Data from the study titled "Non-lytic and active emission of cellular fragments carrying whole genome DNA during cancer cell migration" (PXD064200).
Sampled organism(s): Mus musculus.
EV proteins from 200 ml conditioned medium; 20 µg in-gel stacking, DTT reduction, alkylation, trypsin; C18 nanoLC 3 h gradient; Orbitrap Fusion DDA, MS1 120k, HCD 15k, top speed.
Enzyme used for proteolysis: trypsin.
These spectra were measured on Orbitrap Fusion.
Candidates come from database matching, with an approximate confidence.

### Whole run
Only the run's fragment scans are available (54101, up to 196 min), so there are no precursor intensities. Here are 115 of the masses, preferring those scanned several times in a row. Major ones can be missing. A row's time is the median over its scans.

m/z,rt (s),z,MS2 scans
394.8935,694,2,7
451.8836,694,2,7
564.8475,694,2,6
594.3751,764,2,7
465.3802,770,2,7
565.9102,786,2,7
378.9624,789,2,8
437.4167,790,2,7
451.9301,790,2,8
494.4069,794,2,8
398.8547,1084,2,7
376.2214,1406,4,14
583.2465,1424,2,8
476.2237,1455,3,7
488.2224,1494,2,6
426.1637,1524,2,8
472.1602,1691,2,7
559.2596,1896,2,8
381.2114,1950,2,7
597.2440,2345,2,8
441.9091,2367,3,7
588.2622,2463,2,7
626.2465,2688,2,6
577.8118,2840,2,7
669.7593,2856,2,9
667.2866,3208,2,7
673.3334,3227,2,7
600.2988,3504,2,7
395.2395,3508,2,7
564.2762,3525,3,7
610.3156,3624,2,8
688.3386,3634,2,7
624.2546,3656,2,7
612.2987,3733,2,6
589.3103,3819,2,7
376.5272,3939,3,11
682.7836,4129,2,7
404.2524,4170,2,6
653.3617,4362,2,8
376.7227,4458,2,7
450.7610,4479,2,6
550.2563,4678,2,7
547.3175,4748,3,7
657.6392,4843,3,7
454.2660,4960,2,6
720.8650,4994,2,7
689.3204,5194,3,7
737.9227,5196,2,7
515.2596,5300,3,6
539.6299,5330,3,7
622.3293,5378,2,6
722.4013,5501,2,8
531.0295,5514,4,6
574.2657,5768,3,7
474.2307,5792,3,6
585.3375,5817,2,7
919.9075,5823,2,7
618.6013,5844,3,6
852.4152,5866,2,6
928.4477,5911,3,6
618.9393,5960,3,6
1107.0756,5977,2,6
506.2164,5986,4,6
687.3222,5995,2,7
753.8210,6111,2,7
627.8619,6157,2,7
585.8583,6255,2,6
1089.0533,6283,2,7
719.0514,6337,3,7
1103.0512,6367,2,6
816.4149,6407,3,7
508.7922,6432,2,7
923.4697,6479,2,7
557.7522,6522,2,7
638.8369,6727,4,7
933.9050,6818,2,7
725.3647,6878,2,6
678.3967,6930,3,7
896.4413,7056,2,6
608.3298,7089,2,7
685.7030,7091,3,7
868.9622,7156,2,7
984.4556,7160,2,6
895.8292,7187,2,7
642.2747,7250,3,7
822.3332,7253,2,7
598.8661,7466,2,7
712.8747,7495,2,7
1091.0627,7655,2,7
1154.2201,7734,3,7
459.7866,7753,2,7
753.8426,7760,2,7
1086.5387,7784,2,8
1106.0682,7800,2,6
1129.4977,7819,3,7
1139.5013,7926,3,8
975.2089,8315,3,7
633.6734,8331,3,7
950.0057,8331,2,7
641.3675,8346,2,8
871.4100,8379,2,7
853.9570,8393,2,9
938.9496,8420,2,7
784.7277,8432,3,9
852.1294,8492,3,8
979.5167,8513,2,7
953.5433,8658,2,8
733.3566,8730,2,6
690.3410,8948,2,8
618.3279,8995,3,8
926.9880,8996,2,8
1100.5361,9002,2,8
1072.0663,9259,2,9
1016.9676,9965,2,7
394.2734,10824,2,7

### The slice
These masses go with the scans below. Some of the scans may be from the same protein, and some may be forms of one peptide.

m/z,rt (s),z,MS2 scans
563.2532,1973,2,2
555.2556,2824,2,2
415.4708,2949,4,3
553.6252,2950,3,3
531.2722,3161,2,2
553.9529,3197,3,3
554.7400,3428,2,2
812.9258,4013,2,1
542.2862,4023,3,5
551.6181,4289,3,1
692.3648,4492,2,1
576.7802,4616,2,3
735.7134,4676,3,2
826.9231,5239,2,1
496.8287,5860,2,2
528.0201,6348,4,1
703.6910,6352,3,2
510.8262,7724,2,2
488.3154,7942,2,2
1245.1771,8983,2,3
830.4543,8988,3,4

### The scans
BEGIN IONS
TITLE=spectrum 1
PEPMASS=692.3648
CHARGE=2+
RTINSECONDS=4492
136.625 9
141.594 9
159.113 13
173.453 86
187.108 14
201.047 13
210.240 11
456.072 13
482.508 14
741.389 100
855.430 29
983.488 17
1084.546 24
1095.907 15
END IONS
Peptide: SVLTQNPGPLSDR - fairly high, 90%
Source protein: Gag-Pol polyprotein (A0A7S8ZXC7)
Assigned peaks:
y7 741.389
y8 855.430
y9 983.488
y10 1084.546
b2 187.108
a2 159.113

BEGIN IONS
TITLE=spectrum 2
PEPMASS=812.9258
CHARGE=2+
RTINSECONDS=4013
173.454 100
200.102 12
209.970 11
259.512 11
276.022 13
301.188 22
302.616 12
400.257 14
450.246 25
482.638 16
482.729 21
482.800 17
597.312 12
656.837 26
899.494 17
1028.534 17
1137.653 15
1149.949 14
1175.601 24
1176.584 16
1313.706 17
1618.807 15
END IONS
Peptide: AQIHFEGSGAQVVGPK - fairly high, 90%
Source protein: Gag-Pol polyprotein (A0A7S8ZXC7)
Assigned peaks:
y3 301.188
y4 400.257
y10 899.494
y11 1028.534
y12 1175.601
y13²⁺ 656.837
b2 200.102
b4 450.246
b5 597.312

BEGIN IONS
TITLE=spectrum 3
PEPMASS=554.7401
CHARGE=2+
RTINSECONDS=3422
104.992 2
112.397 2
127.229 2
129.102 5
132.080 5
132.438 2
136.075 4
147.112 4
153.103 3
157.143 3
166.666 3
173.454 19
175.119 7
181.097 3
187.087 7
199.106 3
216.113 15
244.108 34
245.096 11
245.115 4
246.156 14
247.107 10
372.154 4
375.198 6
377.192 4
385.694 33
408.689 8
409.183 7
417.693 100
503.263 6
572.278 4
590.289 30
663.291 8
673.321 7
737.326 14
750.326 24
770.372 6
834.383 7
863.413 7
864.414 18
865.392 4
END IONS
Peptide: (-17.03)-QYPM(+15.99)SQEAR - high, 99%
Source protein: Gag-Pol polyprotein (A0A7S8ZXC7)
Assigned peaks:
y1 175.119
y2 246.156
y3 375.198
y4 503.263
y5 590.289
y6 737.326
y7 834.383
y7²⁺ 417.693
b3 372.154
y5-H2O 572.278
y7-CH4SO²⁺ 385.694
y7-H2O²⁺ 408.689
y7-NH3²⁺ 409.183
a2 247.107
int PM(+15.99) 245.096
imm Y 136.075

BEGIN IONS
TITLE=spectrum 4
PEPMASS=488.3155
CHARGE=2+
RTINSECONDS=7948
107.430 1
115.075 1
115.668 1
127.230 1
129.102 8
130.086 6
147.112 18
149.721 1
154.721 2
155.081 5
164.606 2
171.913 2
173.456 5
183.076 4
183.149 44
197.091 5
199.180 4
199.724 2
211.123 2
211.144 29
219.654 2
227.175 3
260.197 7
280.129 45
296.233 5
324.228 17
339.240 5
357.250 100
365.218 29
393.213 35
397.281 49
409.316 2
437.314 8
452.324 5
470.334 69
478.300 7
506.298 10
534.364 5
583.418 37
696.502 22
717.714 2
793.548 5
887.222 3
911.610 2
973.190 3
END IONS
Peptide: (-17.03)-QAPLIIPLK - high, 99%
Source protein: Gag-Pol polyprotein (A0A7S8ZXC7)
Assigned peaks:
y1 147.112
y2 260.197
y3 357.250
y4 470.334
y5 583.418
y6 696.502
y7 793.548
y7²⁺ 397.281
b2 183.076
b3 280.129
b4 393.213
b5 506.298
y1-H2O 129.102
y1-NH3 130.086
y3-H2O 339.240
y4-H2O 452.324
a2 155.081
a4 365.218
a5 478.300
int PL-CO 183.149
int LI-CO 199.180
int PL 211.144
int LI 227.175
int PLI 324.228
int PLII 437.314
int PLIIP 534.364

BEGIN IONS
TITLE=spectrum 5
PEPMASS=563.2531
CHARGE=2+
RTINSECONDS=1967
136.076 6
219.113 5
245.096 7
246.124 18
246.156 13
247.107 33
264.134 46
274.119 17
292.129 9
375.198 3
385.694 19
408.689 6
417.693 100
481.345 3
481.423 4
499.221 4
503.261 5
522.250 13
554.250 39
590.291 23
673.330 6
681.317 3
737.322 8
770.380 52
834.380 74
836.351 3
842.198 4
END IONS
Compared with scan 3, the neutral mass is about 17.03 Da heavier. Shared peaks include scan 3's y2, y3, y4, y5, y6, y7 and y7²⁺.
Peptide: QYPM(+15.99)SQEAR - high, 99%
Source protein: Gag-Pol polyprotein (A0A7S8ZXC7)
Assigned peaks:
y2 246.156
y3 375.198
y4 503.261
y5 590.291
y6 737.322
y7 834.380
y7²⁺ 417.693
y8²⁺ 499.221
b2 292.129
y6-CH4SO 673.330
y7-CH4SO 770.380
y7-CH4SO²⁺ 385.694
y7-H2O²⁺ 408.689
b2-H2O 274.119
a2 264.134
prec-H2O²⁺ 554.250
int PM(+15.99) 245.096
imm Y 136.076

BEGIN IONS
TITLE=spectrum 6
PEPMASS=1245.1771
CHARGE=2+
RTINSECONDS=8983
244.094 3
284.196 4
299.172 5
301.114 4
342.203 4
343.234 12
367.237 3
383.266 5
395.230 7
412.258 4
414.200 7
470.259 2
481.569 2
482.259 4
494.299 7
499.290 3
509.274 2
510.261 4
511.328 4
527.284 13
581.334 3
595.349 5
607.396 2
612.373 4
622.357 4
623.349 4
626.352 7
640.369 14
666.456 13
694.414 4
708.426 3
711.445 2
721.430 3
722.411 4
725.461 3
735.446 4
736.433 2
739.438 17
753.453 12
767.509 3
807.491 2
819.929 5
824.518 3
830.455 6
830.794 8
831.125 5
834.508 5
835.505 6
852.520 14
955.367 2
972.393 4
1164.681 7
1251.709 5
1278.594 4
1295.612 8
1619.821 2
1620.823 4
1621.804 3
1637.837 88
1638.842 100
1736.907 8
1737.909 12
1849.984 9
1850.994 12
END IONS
Peptide: LLDQGILVPC(+58.01)QSPWNTPLLPVK - high, 99%
Source protein: Gag-Pol polyprotein (A0A7S8ZXC7)
Assigned peaks:
y3 343.234
y6 666.456
y7 767.509
y10 1164.681
y11 1251.709
y11²⁺ 626.352
y14 1637.837
y15 1736.907
y16 1849.984
b3 342.203
b4 470.259
b5 527.284
b6 640.369
b7 753.453
b8 852.520
y14-H2O 1619.821
y14-NH3 1620.823
b5-H2O 509.274
b5-NH3 510.261
b6-H2O 622.357
b6-NH3 623.349
b7-H2O 735.446
b7-NH3 736.433
b8-H2O 834.508
a5 499.290
a6 612.373
a7 725.461
int DQ 244.094
int GIL 284.196
int QGI 299.172
int DQG 301.114
int GILV 383.266
int QGIL 412.258
int LDQG 414.200
b8-H2O M+1 835.505
y14 M+1 1638.842
y15 M+1 1737.909
y16 M+1 1850.994

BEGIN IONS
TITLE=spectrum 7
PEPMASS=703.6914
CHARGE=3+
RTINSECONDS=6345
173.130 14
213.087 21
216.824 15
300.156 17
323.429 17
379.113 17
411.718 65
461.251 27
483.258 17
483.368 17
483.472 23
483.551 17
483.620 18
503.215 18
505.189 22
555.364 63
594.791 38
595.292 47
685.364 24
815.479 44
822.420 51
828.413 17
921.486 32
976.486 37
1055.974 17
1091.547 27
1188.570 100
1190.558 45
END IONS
Peptide: VTHSFLHVPDC(+58.01)PYPLLGR - fairly high, 90%
Source protein: Gag-Pol polyprotein (A0A7S8ZXC7)
Assigned peaks:
y5 555.364
y7 815.479
y8 976.486
y10 1188.570
y10²⁺ 594.791
b6 685.364
b7 822.420
b7²⁺ 411.718
b8 921.486
b8²⁺ 461.251
a2 173.130
int PD 213.087
y10²⁺ M+1 595.292

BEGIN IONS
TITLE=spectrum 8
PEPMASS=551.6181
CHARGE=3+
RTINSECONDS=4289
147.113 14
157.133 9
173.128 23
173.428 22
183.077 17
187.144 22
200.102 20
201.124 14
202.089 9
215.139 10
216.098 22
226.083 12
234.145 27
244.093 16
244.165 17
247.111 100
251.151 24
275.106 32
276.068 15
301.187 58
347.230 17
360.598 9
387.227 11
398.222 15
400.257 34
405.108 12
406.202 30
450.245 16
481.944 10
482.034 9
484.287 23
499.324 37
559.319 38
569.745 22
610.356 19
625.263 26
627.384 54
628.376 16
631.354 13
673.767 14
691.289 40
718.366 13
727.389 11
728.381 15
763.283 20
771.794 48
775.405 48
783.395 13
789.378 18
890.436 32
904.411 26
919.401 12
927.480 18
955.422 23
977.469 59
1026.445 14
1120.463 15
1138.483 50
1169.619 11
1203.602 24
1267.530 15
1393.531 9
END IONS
Against scan 2, the neutral mass is about 28.00 Da heavier. Shared peaks include scan 2's b2, b4, y3 and y4. Shifted by that mass: that scan's y10 to 927.480, y12 to 1203.602.
Peptide: AQIHFEGS(+27.99)GAQVVGPK - fairly high, 85%
Source protein: Gag-Pol polyprotein (A0A7S8ZXC7)
Assigned peaks:
y1 147.113
y2 244.165
y3 301.187
y4 400.257
y5 499.324
y6 627.384
y10 927.480
y12 1203.602
b2 200.102
b4 450.245
b9 955.422
y6-NH3 610.356
y14-H2O²⁺ 718.366
b2-NH3 183.077
int S(+27.99)GA-H2O 226.083
int S(+27.99)GA 244.093

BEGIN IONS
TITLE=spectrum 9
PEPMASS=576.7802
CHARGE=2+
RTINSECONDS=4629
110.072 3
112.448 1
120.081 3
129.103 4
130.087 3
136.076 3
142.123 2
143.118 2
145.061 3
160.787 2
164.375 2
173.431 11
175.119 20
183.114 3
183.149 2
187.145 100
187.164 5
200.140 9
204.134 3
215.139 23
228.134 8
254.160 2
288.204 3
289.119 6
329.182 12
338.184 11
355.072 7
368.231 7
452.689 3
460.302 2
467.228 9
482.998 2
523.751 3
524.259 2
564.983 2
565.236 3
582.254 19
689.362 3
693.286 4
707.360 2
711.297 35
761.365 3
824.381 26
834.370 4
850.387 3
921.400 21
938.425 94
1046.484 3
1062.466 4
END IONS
Peptide: TLNLEDEYR - low, 50% or TLNIEDEYR - low, 50%
Mass alone cannot separate the I and L versions.
Source protein: Gag-Pol polyprotein (A0A7S8ZXC7)
Assigned peaks, assuming the first:
y1 175.119
y2 338.184
y3 467.228
y4 582.254
y5 711.297
y6 824.381
y7 938.425
b2 215.139
b3 329.182
y5-H2O 693.286
y7-NH3 921.400
a2 187.145
int LN-CO 200.140
int LN 228.134
imm Y 136.076

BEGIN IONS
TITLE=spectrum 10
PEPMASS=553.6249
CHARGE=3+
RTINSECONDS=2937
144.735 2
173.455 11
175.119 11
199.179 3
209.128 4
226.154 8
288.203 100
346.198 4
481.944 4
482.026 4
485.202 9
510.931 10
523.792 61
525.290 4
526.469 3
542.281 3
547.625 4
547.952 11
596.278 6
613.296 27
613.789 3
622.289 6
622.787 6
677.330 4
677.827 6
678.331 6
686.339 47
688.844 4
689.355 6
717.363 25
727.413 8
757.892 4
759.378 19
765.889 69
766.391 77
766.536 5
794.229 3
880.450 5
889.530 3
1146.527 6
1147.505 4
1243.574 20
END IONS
Peptide: KPGTNDYRPVQDLR - high, 99%
Source protein: Gag-Pol polyprotein (A0A7S8ZXC7)
Assigned peaks:
y1 175.119
y2 288.203
y6 727.413
y8²⁺ 523.792
y11²⁺ 688.844
y12²⁺ 717.363
y13²⁺ 765.889
y13³⁺ 510.931
b2 226.154
b6 613.296
b12²⁺ 686.339
b2-NH3 209.128
b12-H2O²⁺ 677.330
b12-NH3²⁺ 677.827
prec-H2O³⁺ 547.625
prec-NH3³⁺ 547.952
int PGTND 485.202
b12-NH3²⁺ M+1 678.331
y13²⁺ M+1 766.391

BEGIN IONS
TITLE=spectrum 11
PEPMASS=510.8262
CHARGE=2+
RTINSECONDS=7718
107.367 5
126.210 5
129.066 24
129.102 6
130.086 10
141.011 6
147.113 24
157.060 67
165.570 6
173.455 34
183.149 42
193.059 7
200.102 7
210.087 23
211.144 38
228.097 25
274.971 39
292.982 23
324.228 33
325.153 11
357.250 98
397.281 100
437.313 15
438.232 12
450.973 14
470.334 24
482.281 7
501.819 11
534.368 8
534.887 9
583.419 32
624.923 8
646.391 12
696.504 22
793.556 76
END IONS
Compared with scan 4, this peptide measures about 45.02 Da heavier. The peaks in common include that scan's y1, y3, y4, y5, y6, y7 and y7²⁺. Shifted by that mass: scan 4's b2 to 228.097, b3 to 325.153, b4 to 438.232.
Peptide: (+27.99)-QAPLIIPLK - fairly high, 85%
Source protein: Gag-Pol polyprotein (A0A7S8ZXC7)
Assigned peaks:
y1 147.113
y3 357.250
y4 470.334
y5 583.419
y6 696.504
y7 793.556
y7²⁺ 397.281
b1 157.060
b2 228.097
b3 325.153
b4 438.232
y1-H2O 129.102
y1-NH3 130.086
b2-H2O 210.087
b6-H2O 646.391
a1 129.066
a2 200.102
prec-H2O²⁺ 501.819
int PL-CO 183.149
int PL 211.144
int PLI 324.228
int PLII 437.313
int PLIIP 534.368

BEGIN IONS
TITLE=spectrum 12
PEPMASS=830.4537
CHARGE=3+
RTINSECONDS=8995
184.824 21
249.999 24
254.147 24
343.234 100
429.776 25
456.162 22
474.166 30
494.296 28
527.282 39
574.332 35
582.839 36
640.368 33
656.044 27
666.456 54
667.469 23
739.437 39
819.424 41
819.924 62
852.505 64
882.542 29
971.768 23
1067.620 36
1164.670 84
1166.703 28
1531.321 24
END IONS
The same neutral mass as scan 6, in a different charge state and at about the same time. Shared peaks include scan 6's b5, b6, b8, y3, y6 and y10.
Peptide: LLDQGILVPC(+58.01)QSPWNTPLLPVK - fairly high, 90%
Source protein: Gag-Pol polyprotein (A0A7S8ZXC7)
Assigned peaks:
y3 343.234
y6 666.456
y9 1067.620
y10 1164.670
y10²⁺ 582.839
y14²⁺ 819.424
b5 527.282
b6 640.368
b8 852.505
y10-NH3²⁺ 574.332
int PC(+58.01)QS 474.166
y14²⁺ M+1 819.924

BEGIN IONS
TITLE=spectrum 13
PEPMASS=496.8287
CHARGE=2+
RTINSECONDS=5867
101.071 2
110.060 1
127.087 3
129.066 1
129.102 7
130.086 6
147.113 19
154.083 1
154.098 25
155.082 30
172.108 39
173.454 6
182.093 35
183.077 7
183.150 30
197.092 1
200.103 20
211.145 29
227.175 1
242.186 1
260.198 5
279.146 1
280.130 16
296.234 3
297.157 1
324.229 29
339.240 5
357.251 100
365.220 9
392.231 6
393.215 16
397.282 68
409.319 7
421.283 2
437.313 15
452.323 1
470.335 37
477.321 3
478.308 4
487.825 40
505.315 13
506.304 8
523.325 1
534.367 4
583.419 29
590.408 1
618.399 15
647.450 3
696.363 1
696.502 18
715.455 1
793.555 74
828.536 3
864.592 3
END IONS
Relative to scan 4, the neutral mass is about 17.03 Da heavier. Shared peaks include scan 4's y1, y2, y3, y4, y5, y6, y7 and y7²⁺. Moved by the same mass: that scan's b2 to 200.103, b3 to 297.157, b5 to 523.325.
Peptide: QAPLIIPLK - high, 99%
Source protein: Gag-Pol polyprotein (A0A7S8ZXC7)
Assigned peaks:
y1 147.113
y2 260.198
y3 357.251
y4 470.335
y5 583.419
y6 696.502
y7 793.555
y7²⁺ 397.282
y8 864.592
b2 200.103
b3 297.157
b5 523.325
y1-H2O 129.102
y1-NH3 130.086
y2-H2O 242.186
y3-H2O 339.240
y4-H2O 452.323
b2-H2O 182.093
b2-NH3 183.077
b3-H2O 279.146
b3-NH3 280.130
b4-H2O 392.231
b4-NH3 393.215
b5-H2O 505.315
b6-H2O 618.399
b7-H2O 715.455
b8-H2O 828.536
a1 101.071
a2 172.108
prec-H2O²⁺ 487.825
int PL-CO 183.150
int PL 211.145
int LI 227.175
int PLI 324.229
int PLII 437.313
int PLIIP 534.367
int PLIIPL 647.450

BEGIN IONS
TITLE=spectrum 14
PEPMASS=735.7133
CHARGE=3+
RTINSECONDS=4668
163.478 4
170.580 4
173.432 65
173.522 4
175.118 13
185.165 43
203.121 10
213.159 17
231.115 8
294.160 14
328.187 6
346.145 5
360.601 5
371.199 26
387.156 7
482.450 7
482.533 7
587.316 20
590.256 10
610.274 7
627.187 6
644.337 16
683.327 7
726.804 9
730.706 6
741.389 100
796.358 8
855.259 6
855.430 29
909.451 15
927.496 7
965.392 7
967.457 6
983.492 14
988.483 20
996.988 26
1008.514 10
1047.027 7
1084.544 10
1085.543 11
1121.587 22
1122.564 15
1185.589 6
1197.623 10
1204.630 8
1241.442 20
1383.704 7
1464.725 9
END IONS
Compared with scan 1, this peptide measures about 821.40 Da heavier. The peaks in common include that scan's y7, y8, y9 and y10. Shifted by that mass: that scan's b2 to 1008.514 (b10 here).
Peptide: LVDTGAQHSVLTQNPGPLSDR - high, 99%
Source protein: Gag-Pol polyprotein (A0A7S8ZXC7)
Assigned peaks:
y1 175.118
y5 587.316
y5²⁺ 294.160
y6 644.337
y7 741.389
y7²⁺ 371.199
y8 855.430
y9 983.492
y10 1084.544
y11 1197.623
y13 1383.704
y19²⁺ 996.988
b2 213.159
b3 328.187
b9 909.451
b10 1008.514
b11 1121.587
b14 1464.725
y19-NH3²⁺ 988.483
b12-H2O 1204.630
a2 185.165
y10 M+1 1085.543

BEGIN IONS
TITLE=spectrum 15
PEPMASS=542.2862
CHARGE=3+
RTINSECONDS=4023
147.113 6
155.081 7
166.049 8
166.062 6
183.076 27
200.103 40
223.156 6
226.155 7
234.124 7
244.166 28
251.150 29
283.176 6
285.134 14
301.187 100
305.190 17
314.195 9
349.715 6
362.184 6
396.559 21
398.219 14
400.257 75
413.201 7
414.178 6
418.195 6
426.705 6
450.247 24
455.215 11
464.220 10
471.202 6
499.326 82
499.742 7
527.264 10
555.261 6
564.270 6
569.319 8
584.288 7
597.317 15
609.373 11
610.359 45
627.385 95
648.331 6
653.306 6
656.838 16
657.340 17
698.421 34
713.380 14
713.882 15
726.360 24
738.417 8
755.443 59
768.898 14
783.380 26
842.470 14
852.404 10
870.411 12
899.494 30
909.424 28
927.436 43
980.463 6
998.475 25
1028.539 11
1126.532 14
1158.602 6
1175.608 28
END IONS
The same neutral mass as scan 2, at another charge and at about the same time. Shared peaks include scan 2's b4, b5, y3, y4, y10, y11, y12 and y13²⁺.
Peptide: AQIHFEGSGAQVVGPK - high, 99%
Source protein: Gag-Pol polyprotein (A0A7S8ZXC7)
Assigned peaks:
y1 147.113
y2 244.166
y3 301.187
y4 400.257
y5 499.326
y6 627.385
y6²⁺ 314.195
y7 698.421
y7²⁺ 349.715
y8 755.443
y9 842.470
y10 899.494
y11 1028.539
y12 1175.608
y13²⁺ 656.838
y14²⁺ 713.380
b2 200.103
b4 450.247
b5 597.317
b6 726.360
b7 783.380
b8 870.411
b9 927.436
b9²⁺ 464.220
b10 998.475
b10²⁺ 499.742
b11 1126.532
y2-H2O 226.155
y3-H2O 283.176
y6-NH3 610.359
y8-NH3 738.417
y15-NH3²⁺ 768.898
b2-NH3 183.076
b8-H2O 852.404
b8-H2O²⁺ 426.705
b9-H2O 909.424
b9-H2O²⁺ 455.215
b10-H2O 980.463
b11-NH3²⁺ 555.261
a5 569.319
int GP 155.081
int IH-CO 223.156
int IH 251.150
int HF 285.134
int IHF 398.219
int HFE 414.178
int HFEG 471.202
int IHFE 527.264
y13²⁺ M+1 657.340
y14²⁺ M+1 713.882

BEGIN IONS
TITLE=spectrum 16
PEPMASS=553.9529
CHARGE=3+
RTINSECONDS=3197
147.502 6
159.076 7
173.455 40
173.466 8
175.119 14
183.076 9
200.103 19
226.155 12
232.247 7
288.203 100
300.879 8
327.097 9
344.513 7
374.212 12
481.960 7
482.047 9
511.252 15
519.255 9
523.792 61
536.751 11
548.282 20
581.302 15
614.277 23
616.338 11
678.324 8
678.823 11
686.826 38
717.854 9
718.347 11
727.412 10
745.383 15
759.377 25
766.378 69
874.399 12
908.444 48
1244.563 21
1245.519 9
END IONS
Compared with scan 10, this peptide measures about 0.98 Da heavier. The peaks in common include that scan's b2, y1, y2, y6 and y8²⁺. Moved by the same mass, divided by the ion's charge: scan 10's b6 to 614.277, b12²⁺ to 686.826, y12²⁺ to 717.854, y13²⁺ to 766.378, y13³⁺ to 511.252.
Peptide: KPGTN(+0.98)DYRPVQDLR - fairly high, 95%
Source protein: Gag-Pol polyprotein (A0A7S8ZXC7)
Assigned peaks:
y1 175.119
y2 288.203
y6 727.412
y8²⁺ 523.792
y9²⁺ 581.302
y12²⁺ 717.854
y13²⁺ 766.378
y13³⁺ 511.252
b2 226.155
b6 614.277
b12²⁺ 686.826
b12-NH3²⁺ 678.324
prec-NH3³⁺ 548.282
int GT 159.076
b12-NH3²⁺ M+1 678.823

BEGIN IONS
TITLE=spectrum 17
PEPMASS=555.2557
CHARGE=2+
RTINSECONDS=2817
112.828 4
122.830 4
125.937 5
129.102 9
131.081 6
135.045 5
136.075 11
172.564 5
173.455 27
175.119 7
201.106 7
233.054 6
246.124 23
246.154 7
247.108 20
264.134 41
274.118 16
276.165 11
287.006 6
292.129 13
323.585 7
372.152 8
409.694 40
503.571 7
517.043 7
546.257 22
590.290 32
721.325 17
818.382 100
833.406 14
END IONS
Relative to scan 5, this peptide measures about 15.99 Da lighter. The peaks in common include that scan's b2, y2 and y5. Moved by the same mass, divided by the ion's charge: that scan's y6 to 721.325, y7 to 818.382, y7²⁺ to 409.694.
Peptide: QYPMSQEAR - high, 99%
Source protein: Gag-Pol polyprotein (A0A7S8ZXC7)
Assigned peaks:
y1 175.119
y2 246.154
y5 590.290
y6 721.325
y7 818.382
y7²⁺ 409.694
b2 292.129
b2-H2O 274.118
b3-NH3 372.152
a2 264.134
prec-H2O²⁺ 546.257
imm Y 136.075

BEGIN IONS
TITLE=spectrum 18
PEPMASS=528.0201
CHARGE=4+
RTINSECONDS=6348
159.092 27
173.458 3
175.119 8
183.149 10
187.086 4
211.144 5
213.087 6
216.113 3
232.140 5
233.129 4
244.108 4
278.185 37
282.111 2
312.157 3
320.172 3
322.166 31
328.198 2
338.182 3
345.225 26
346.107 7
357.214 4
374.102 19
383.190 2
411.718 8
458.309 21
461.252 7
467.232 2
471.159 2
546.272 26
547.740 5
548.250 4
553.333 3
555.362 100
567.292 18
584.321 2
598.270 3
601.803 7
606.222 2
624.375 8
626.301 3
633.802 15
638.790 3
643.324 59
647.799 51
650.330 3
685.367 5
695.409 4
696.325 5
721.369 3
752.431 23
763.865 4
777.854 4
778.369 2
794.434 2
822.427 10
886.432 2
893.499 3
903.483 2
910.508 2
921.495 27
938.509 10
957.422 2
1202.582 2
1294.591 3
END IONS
Same neutral mass as scan 7, at another charge and at about the same time. Recurring here: scan 7's b6, b7, b7²⁺, b8, b8²⁺ and y5.
Peptide: VTHSFLHVPDC(+58.01)PYPLLGR - high, 99%
Source protein: Gag-Pol polyprotein (A0A7S8ZXC7)
Assigned peaks:
y1 175.119
y2 232.140
y3 345.225
y4 458.309
y5 555.362
y5²⁺ 278.185
b3 338.182
b6 685.367
b7 822.427
b7²⁺ 411.718
b8 921.495
b8²⁺ 461.252
b10²⁺ 567.292
b11 1294.591
b11²⁺ 647.799
b12²⁺ 696.325
b13²⁺ 777.854
y3-NH3 328.198
b3-H2O 320.172
b8-H2O 903.483
b11-H2O²⁺ 638.790
a7 794.434
a8 893.499
int PL-CO 183.149
int PL 211.144
int PD 213.087
int VPD 312.157
int PDC(+58.01) 374.102
Probably mixed in: KLDPVAAGWPPC(+58.01)LR, 3+, precursor 527.61. Ions: b3 357.214, y4 546.272, b5 553.333, b6 624.375, y5 643.324, b7 695.409, b8 752.431, b9 938.509

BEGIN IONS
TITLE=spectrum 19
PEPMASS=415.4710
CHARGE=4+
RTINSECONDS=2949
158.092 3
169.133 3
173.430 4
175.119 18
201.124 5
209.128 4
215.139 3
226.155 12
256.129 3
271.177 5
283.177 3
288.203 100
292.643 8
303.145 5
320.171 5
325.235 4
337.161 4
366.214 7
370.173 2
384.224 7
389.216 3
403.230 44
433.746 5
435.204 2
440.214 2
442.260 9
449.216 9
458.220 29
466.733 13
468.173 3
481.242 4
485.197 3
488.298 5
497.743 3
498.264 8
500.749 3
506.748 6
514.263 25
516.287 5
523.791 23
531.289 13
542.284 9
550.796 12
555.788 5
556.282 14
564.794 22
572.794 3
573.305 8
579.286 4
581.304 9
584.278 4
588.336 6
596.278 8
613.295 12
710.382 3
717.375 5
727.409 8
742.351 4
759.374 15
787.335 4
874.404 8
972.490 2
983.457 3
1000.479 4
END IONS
The same neutral mass as scan 10, at another charge and at about the same time. Recurring here: that scan's b2, b6, y1, y2, y6 and y8²⁺.
Peptide: KPGTNDYRPVQDLR - high, 99%
Source protein: Gag-Pol polyprotein (A0A7S8ZXC7)
Assigned peaks:
y1 175.119
y2 288.203
y3 403.230
y4 531.289
y6 727.409
y7²⁺ 442.260
y8²⁺ 523.791
y9²⁺ 581.304
b2 226.155
b3 283.177
b4 384.224
b5 498.264
b6 613.295
b8²⁺ 466.733
b10²⁺ 564.794
y1-NH3 158.092
y2-NH3 271.177
y4-NH3 514.263
y6-NH3 710.382
y7-NH3²⁺ 433.746
y9-NH3²⁺ 572.794
b2-NH3 209.128
b4-H2O 366.214
b5-NH3 481.242
b8-NH3²⁺ 458.220
b9-NH3²⁺ 506.748
b10-H2O²⁺ 555.788
b10-NH3²⁺ 556.282
int PGT 256.129
int YR 320.171
int PGTN 370.173
int PVQD 440.214
int PGTND 485.197

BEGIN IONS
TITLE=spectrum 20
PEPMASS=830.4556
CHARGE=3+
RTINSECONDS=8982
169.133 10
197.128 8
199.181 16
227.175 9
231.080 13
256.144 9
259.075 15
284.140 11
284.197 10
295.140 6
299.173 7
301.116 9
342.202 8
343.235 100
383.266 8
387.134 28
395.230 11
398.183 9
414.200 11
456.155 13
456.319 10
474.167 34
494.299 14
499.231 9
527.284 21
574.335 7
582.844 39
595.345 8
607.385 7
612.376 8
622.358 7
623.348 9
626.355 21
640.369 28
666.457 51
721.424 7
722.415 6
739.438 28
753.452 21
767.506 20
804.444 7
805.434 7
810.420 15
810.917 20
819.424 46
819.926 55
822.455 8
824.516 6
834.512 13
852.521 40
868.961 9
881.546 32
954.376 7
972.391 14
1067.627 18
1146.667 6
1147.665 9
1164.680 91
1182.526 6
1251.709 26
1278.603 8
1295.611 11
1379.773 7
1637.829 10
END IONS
The same neutral mass as scan 6, in a different charge state and at about the same time. Recurring here: that scan's b8, y3, y6, y7, y10, y11, y11²⁺ and y14.
Peptide: LLDQGILVPC(+58.01)QSPWNTPLLPVK - high, 99%
Source protein: Gag-Pol polyprotein (A0A7S8ZXC7)
Assigned peaks:
y3 343.235
y4 456.319
y6 666.457
y7 767.506
y8 881.546
y9 1067.627
y10 1164.680
y10²⁺ 582.844
y11 1251.709
y11²⁺ 626.355
y12 1379.773
y14 1637.829
y14²⁺ 819.424
y15²⁺ 868.961
b2 227.175
b3 342.202
b5 527.284
b6 640.369
b7 753.452
b8 852.521
y10-H2O 1146.667
y10-NH3²⁺ 574.335
y14-H2O²⁺ 810.420
y14-NH3²⁺ 810.917
b6-H2O 622.358
b8-H2O 834.512
a2 199.181
a6 612.376
int VP-CO 169.133
int VP 197.128
int PC(+58.01)-CO 231.080
int PW-CO 256.144
int PC(+58.01) 259.075
int PW 284.140
int GIL 284.197
int QGI 299.173
int DQG 301.116
int GILV 383.266
int PC(+58.01)Q 387.134
int PWN 398.183
int LDQG 414.200
int PC(+58.01)QS 474.167
int QSPW 499.231
y14²⁺ M+1 819.926
y10-H2O M+1 1147.665

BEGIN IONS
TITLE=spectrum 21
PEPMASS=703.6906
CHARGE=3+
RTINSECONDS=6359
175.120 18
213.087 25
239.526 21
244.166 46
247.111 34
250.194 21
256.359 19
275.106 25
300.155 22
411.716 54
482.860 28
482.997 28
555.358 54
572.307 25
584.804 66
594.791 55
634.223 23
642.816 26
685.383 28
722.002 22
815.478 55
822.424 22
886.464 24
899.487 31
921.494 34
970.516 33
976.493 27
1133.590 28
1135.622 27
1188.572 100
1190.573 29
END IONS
Same neutral mass as scan 18, at another charge and at about the same time. The peaks in common include scan 18's b7, b7²⁺, b8, y1 and y5.
Peptide: VTHSFLHVPDC(+58.01)PYPLLGR - fairly high, 90%
Source protein: Gag-Pol polyprotein (A0A7S8ZXC7)
Assigned peaks:
y1 175.120
y5 555.358
y7 815.478
y8 976.493
y10 1188.572
y10²⁺ 594.791
b7 822.424
b7²⁺ 411.716
b8 921.494
int PD 213.087

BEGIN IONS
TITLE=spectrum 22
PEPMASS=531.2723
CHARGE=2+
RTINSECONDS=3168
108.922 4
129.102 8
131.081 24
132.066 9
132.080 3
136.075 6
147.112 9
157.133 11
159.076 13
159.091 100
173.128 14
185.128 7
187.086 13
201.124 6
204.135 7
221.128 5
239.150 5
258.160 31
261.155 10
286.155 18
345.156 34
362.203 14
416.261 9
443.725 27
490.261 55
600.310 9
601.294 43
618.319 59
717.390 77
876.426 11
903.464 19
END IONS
Peptide: SAWVQGATGGK - high, 99%
Source protein: Gag-Pol polyprotein (A0A7S8ZXC7)
Assigned peaks:
y1 147.112
y2 204.135
y3 261.155
y4 362.203
y6 490.261
y7 618.319
y8 717.390
y9 903.464
b2 159.076
b3 345.156
y1-H2O 129.102
y7-H2O 600.310
y7-NH3 601.294
y9-NH3²⁺ 443.725
a2 131.081
int WV-CO 258.160
int WV 286.155
imm W 159.091

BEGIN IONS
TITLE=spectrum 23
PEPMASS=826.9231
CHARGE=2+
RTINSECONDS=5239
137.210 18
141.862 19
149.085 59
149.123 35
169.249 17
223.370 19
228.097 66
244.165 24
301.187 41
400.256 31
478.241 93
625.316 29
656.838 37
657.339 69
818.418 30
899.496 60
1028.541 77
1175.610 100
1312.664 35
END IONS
Same neutral mass as scan 8, in a different charge state, but 16 min later. A modification may sit on another residue here, which would move the fragments between the two sites. Shared peaks include scan 8's y2, y3 and y4.
Peptide: (+27.99)-AQIHFEGSGAQVVGPK - fairly high, 85%
Source protein: Gag-Pol polyprotein (A0A7S8ZXC7)
Assigned peaks:
y2 244.165
y3 301.187
y4 400.256
y10 899.496
y11 1028.541
y12 1175.610
y13 1312.664
y13²⁺ 656.838
b2 228.097
b4 478.241
b5 625.316
prec-NH3²⁺ 818.418

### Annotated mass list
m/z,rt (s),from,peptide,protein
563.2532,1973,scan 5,QYPM(+15.99)SQEAR,Gag-Pol polyprotein (A0A7S8ZXC7)
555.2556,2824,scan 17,QYPMSQEAR,Gag-Pol polyprotein (A0A7S8ZXC7)
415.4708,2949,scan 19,KPGTNDYRPVQDLR,Gag-Pol polyprotein (A0A7S8ZXC7)
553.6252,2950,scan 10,KPGTNDYRPVQDLR,Gag-Pol polyprotein (A0A7S8ZXC7)
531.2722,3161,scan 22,SAWVQGATGGK,Gag-Pol polyprotein (A0A7S8ZXC7)
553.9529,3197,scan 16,KPGTN(+0.98)DYRPVQDLR,Gag-Pol polyprotein (A0A7S8ZXC7)
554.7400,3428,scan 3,(-17.03)-QYPM(+15.99)SQEAR,Gag-Pol polyprotein (A0A7S8ZXC7)
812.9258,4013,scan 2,AQIHFEGSGAQVVGPK,Gag-Pol polyprotein (A0A7S8ZXC7)
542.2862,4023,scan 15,AQIHFEGSGAQVVGPK,Gag-Pol polyprotein (A0A7S8ZXC7)
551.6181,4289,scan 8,AQIHFEGS(+27.99)GAQVVGPK,Gag-Pol polyprotein (A0A7S8ZXC7)
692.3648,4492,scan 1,SVLTQNPGPLSDR,Gag-Pol polyprotein (A0A7S8ZXC7)
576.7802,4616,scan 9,TLNLEDEYR (I or L uncertain),Gag-Pol polyprotein (A0A7S8ZXC7)
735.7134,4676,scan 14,LVDTGAQHSVLTQNPGPLSDR,Gag-Pol polyprotein (A0A7S8ZXC7)
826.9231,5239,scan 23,(+27.99)-AQIHFEGSGAQVVGPK,Gag-Pol polyprotein (A0A7S8ZXC7)
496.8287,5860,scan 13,QAPLIIPLK,Gag-Pol polyprotein (A0A7S8ZXC7)
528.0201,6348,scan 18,VTHSFLHVPDC(+58.01)PYPLLGR,Gag-Pol polyprotein (A0A7S8ZXC7)
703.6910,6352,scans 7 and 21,VTHSFLHVPDC(+58.01)PYPLLGR,Gag-Pol polyprotein (A0A7S8ZXC7)
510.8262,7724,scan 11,(+27.99)-QAPLIIPLK,Gag-Pol polyprotein (A0A7S8ZXC7)
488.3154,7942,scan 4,(-17.03)-QAPLIIPLK,Gag-Pol polyprotein (A0A7S8ZXC7)
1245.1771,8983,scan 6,LLDQGILVPC(+58.01)QSPWNTPLLPVK,Gag-Pol polyprotein (A0A7S8ZXC7)
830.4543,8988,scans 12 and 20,LLDQGILVPC(+58.01)QSPWNTPLLPVK,Gag-Pol polyprotein (A0A7S8ZXC7)

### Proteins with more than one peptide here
- Scans 1, 2, 3, 4, 5, 6, 7, 8, 9, 10, 11, 12, 13, 14, 15, 16, 17, 18, 19, 20, 21, 22 and 23: 10 peptides of Gag-Pol polyprotein (A0A7S8ZXC7). These scans cover residues 563-594, 611-628, 636-651, 659-667, 703-711, 721-729 and 739-774 of its 1734 residues.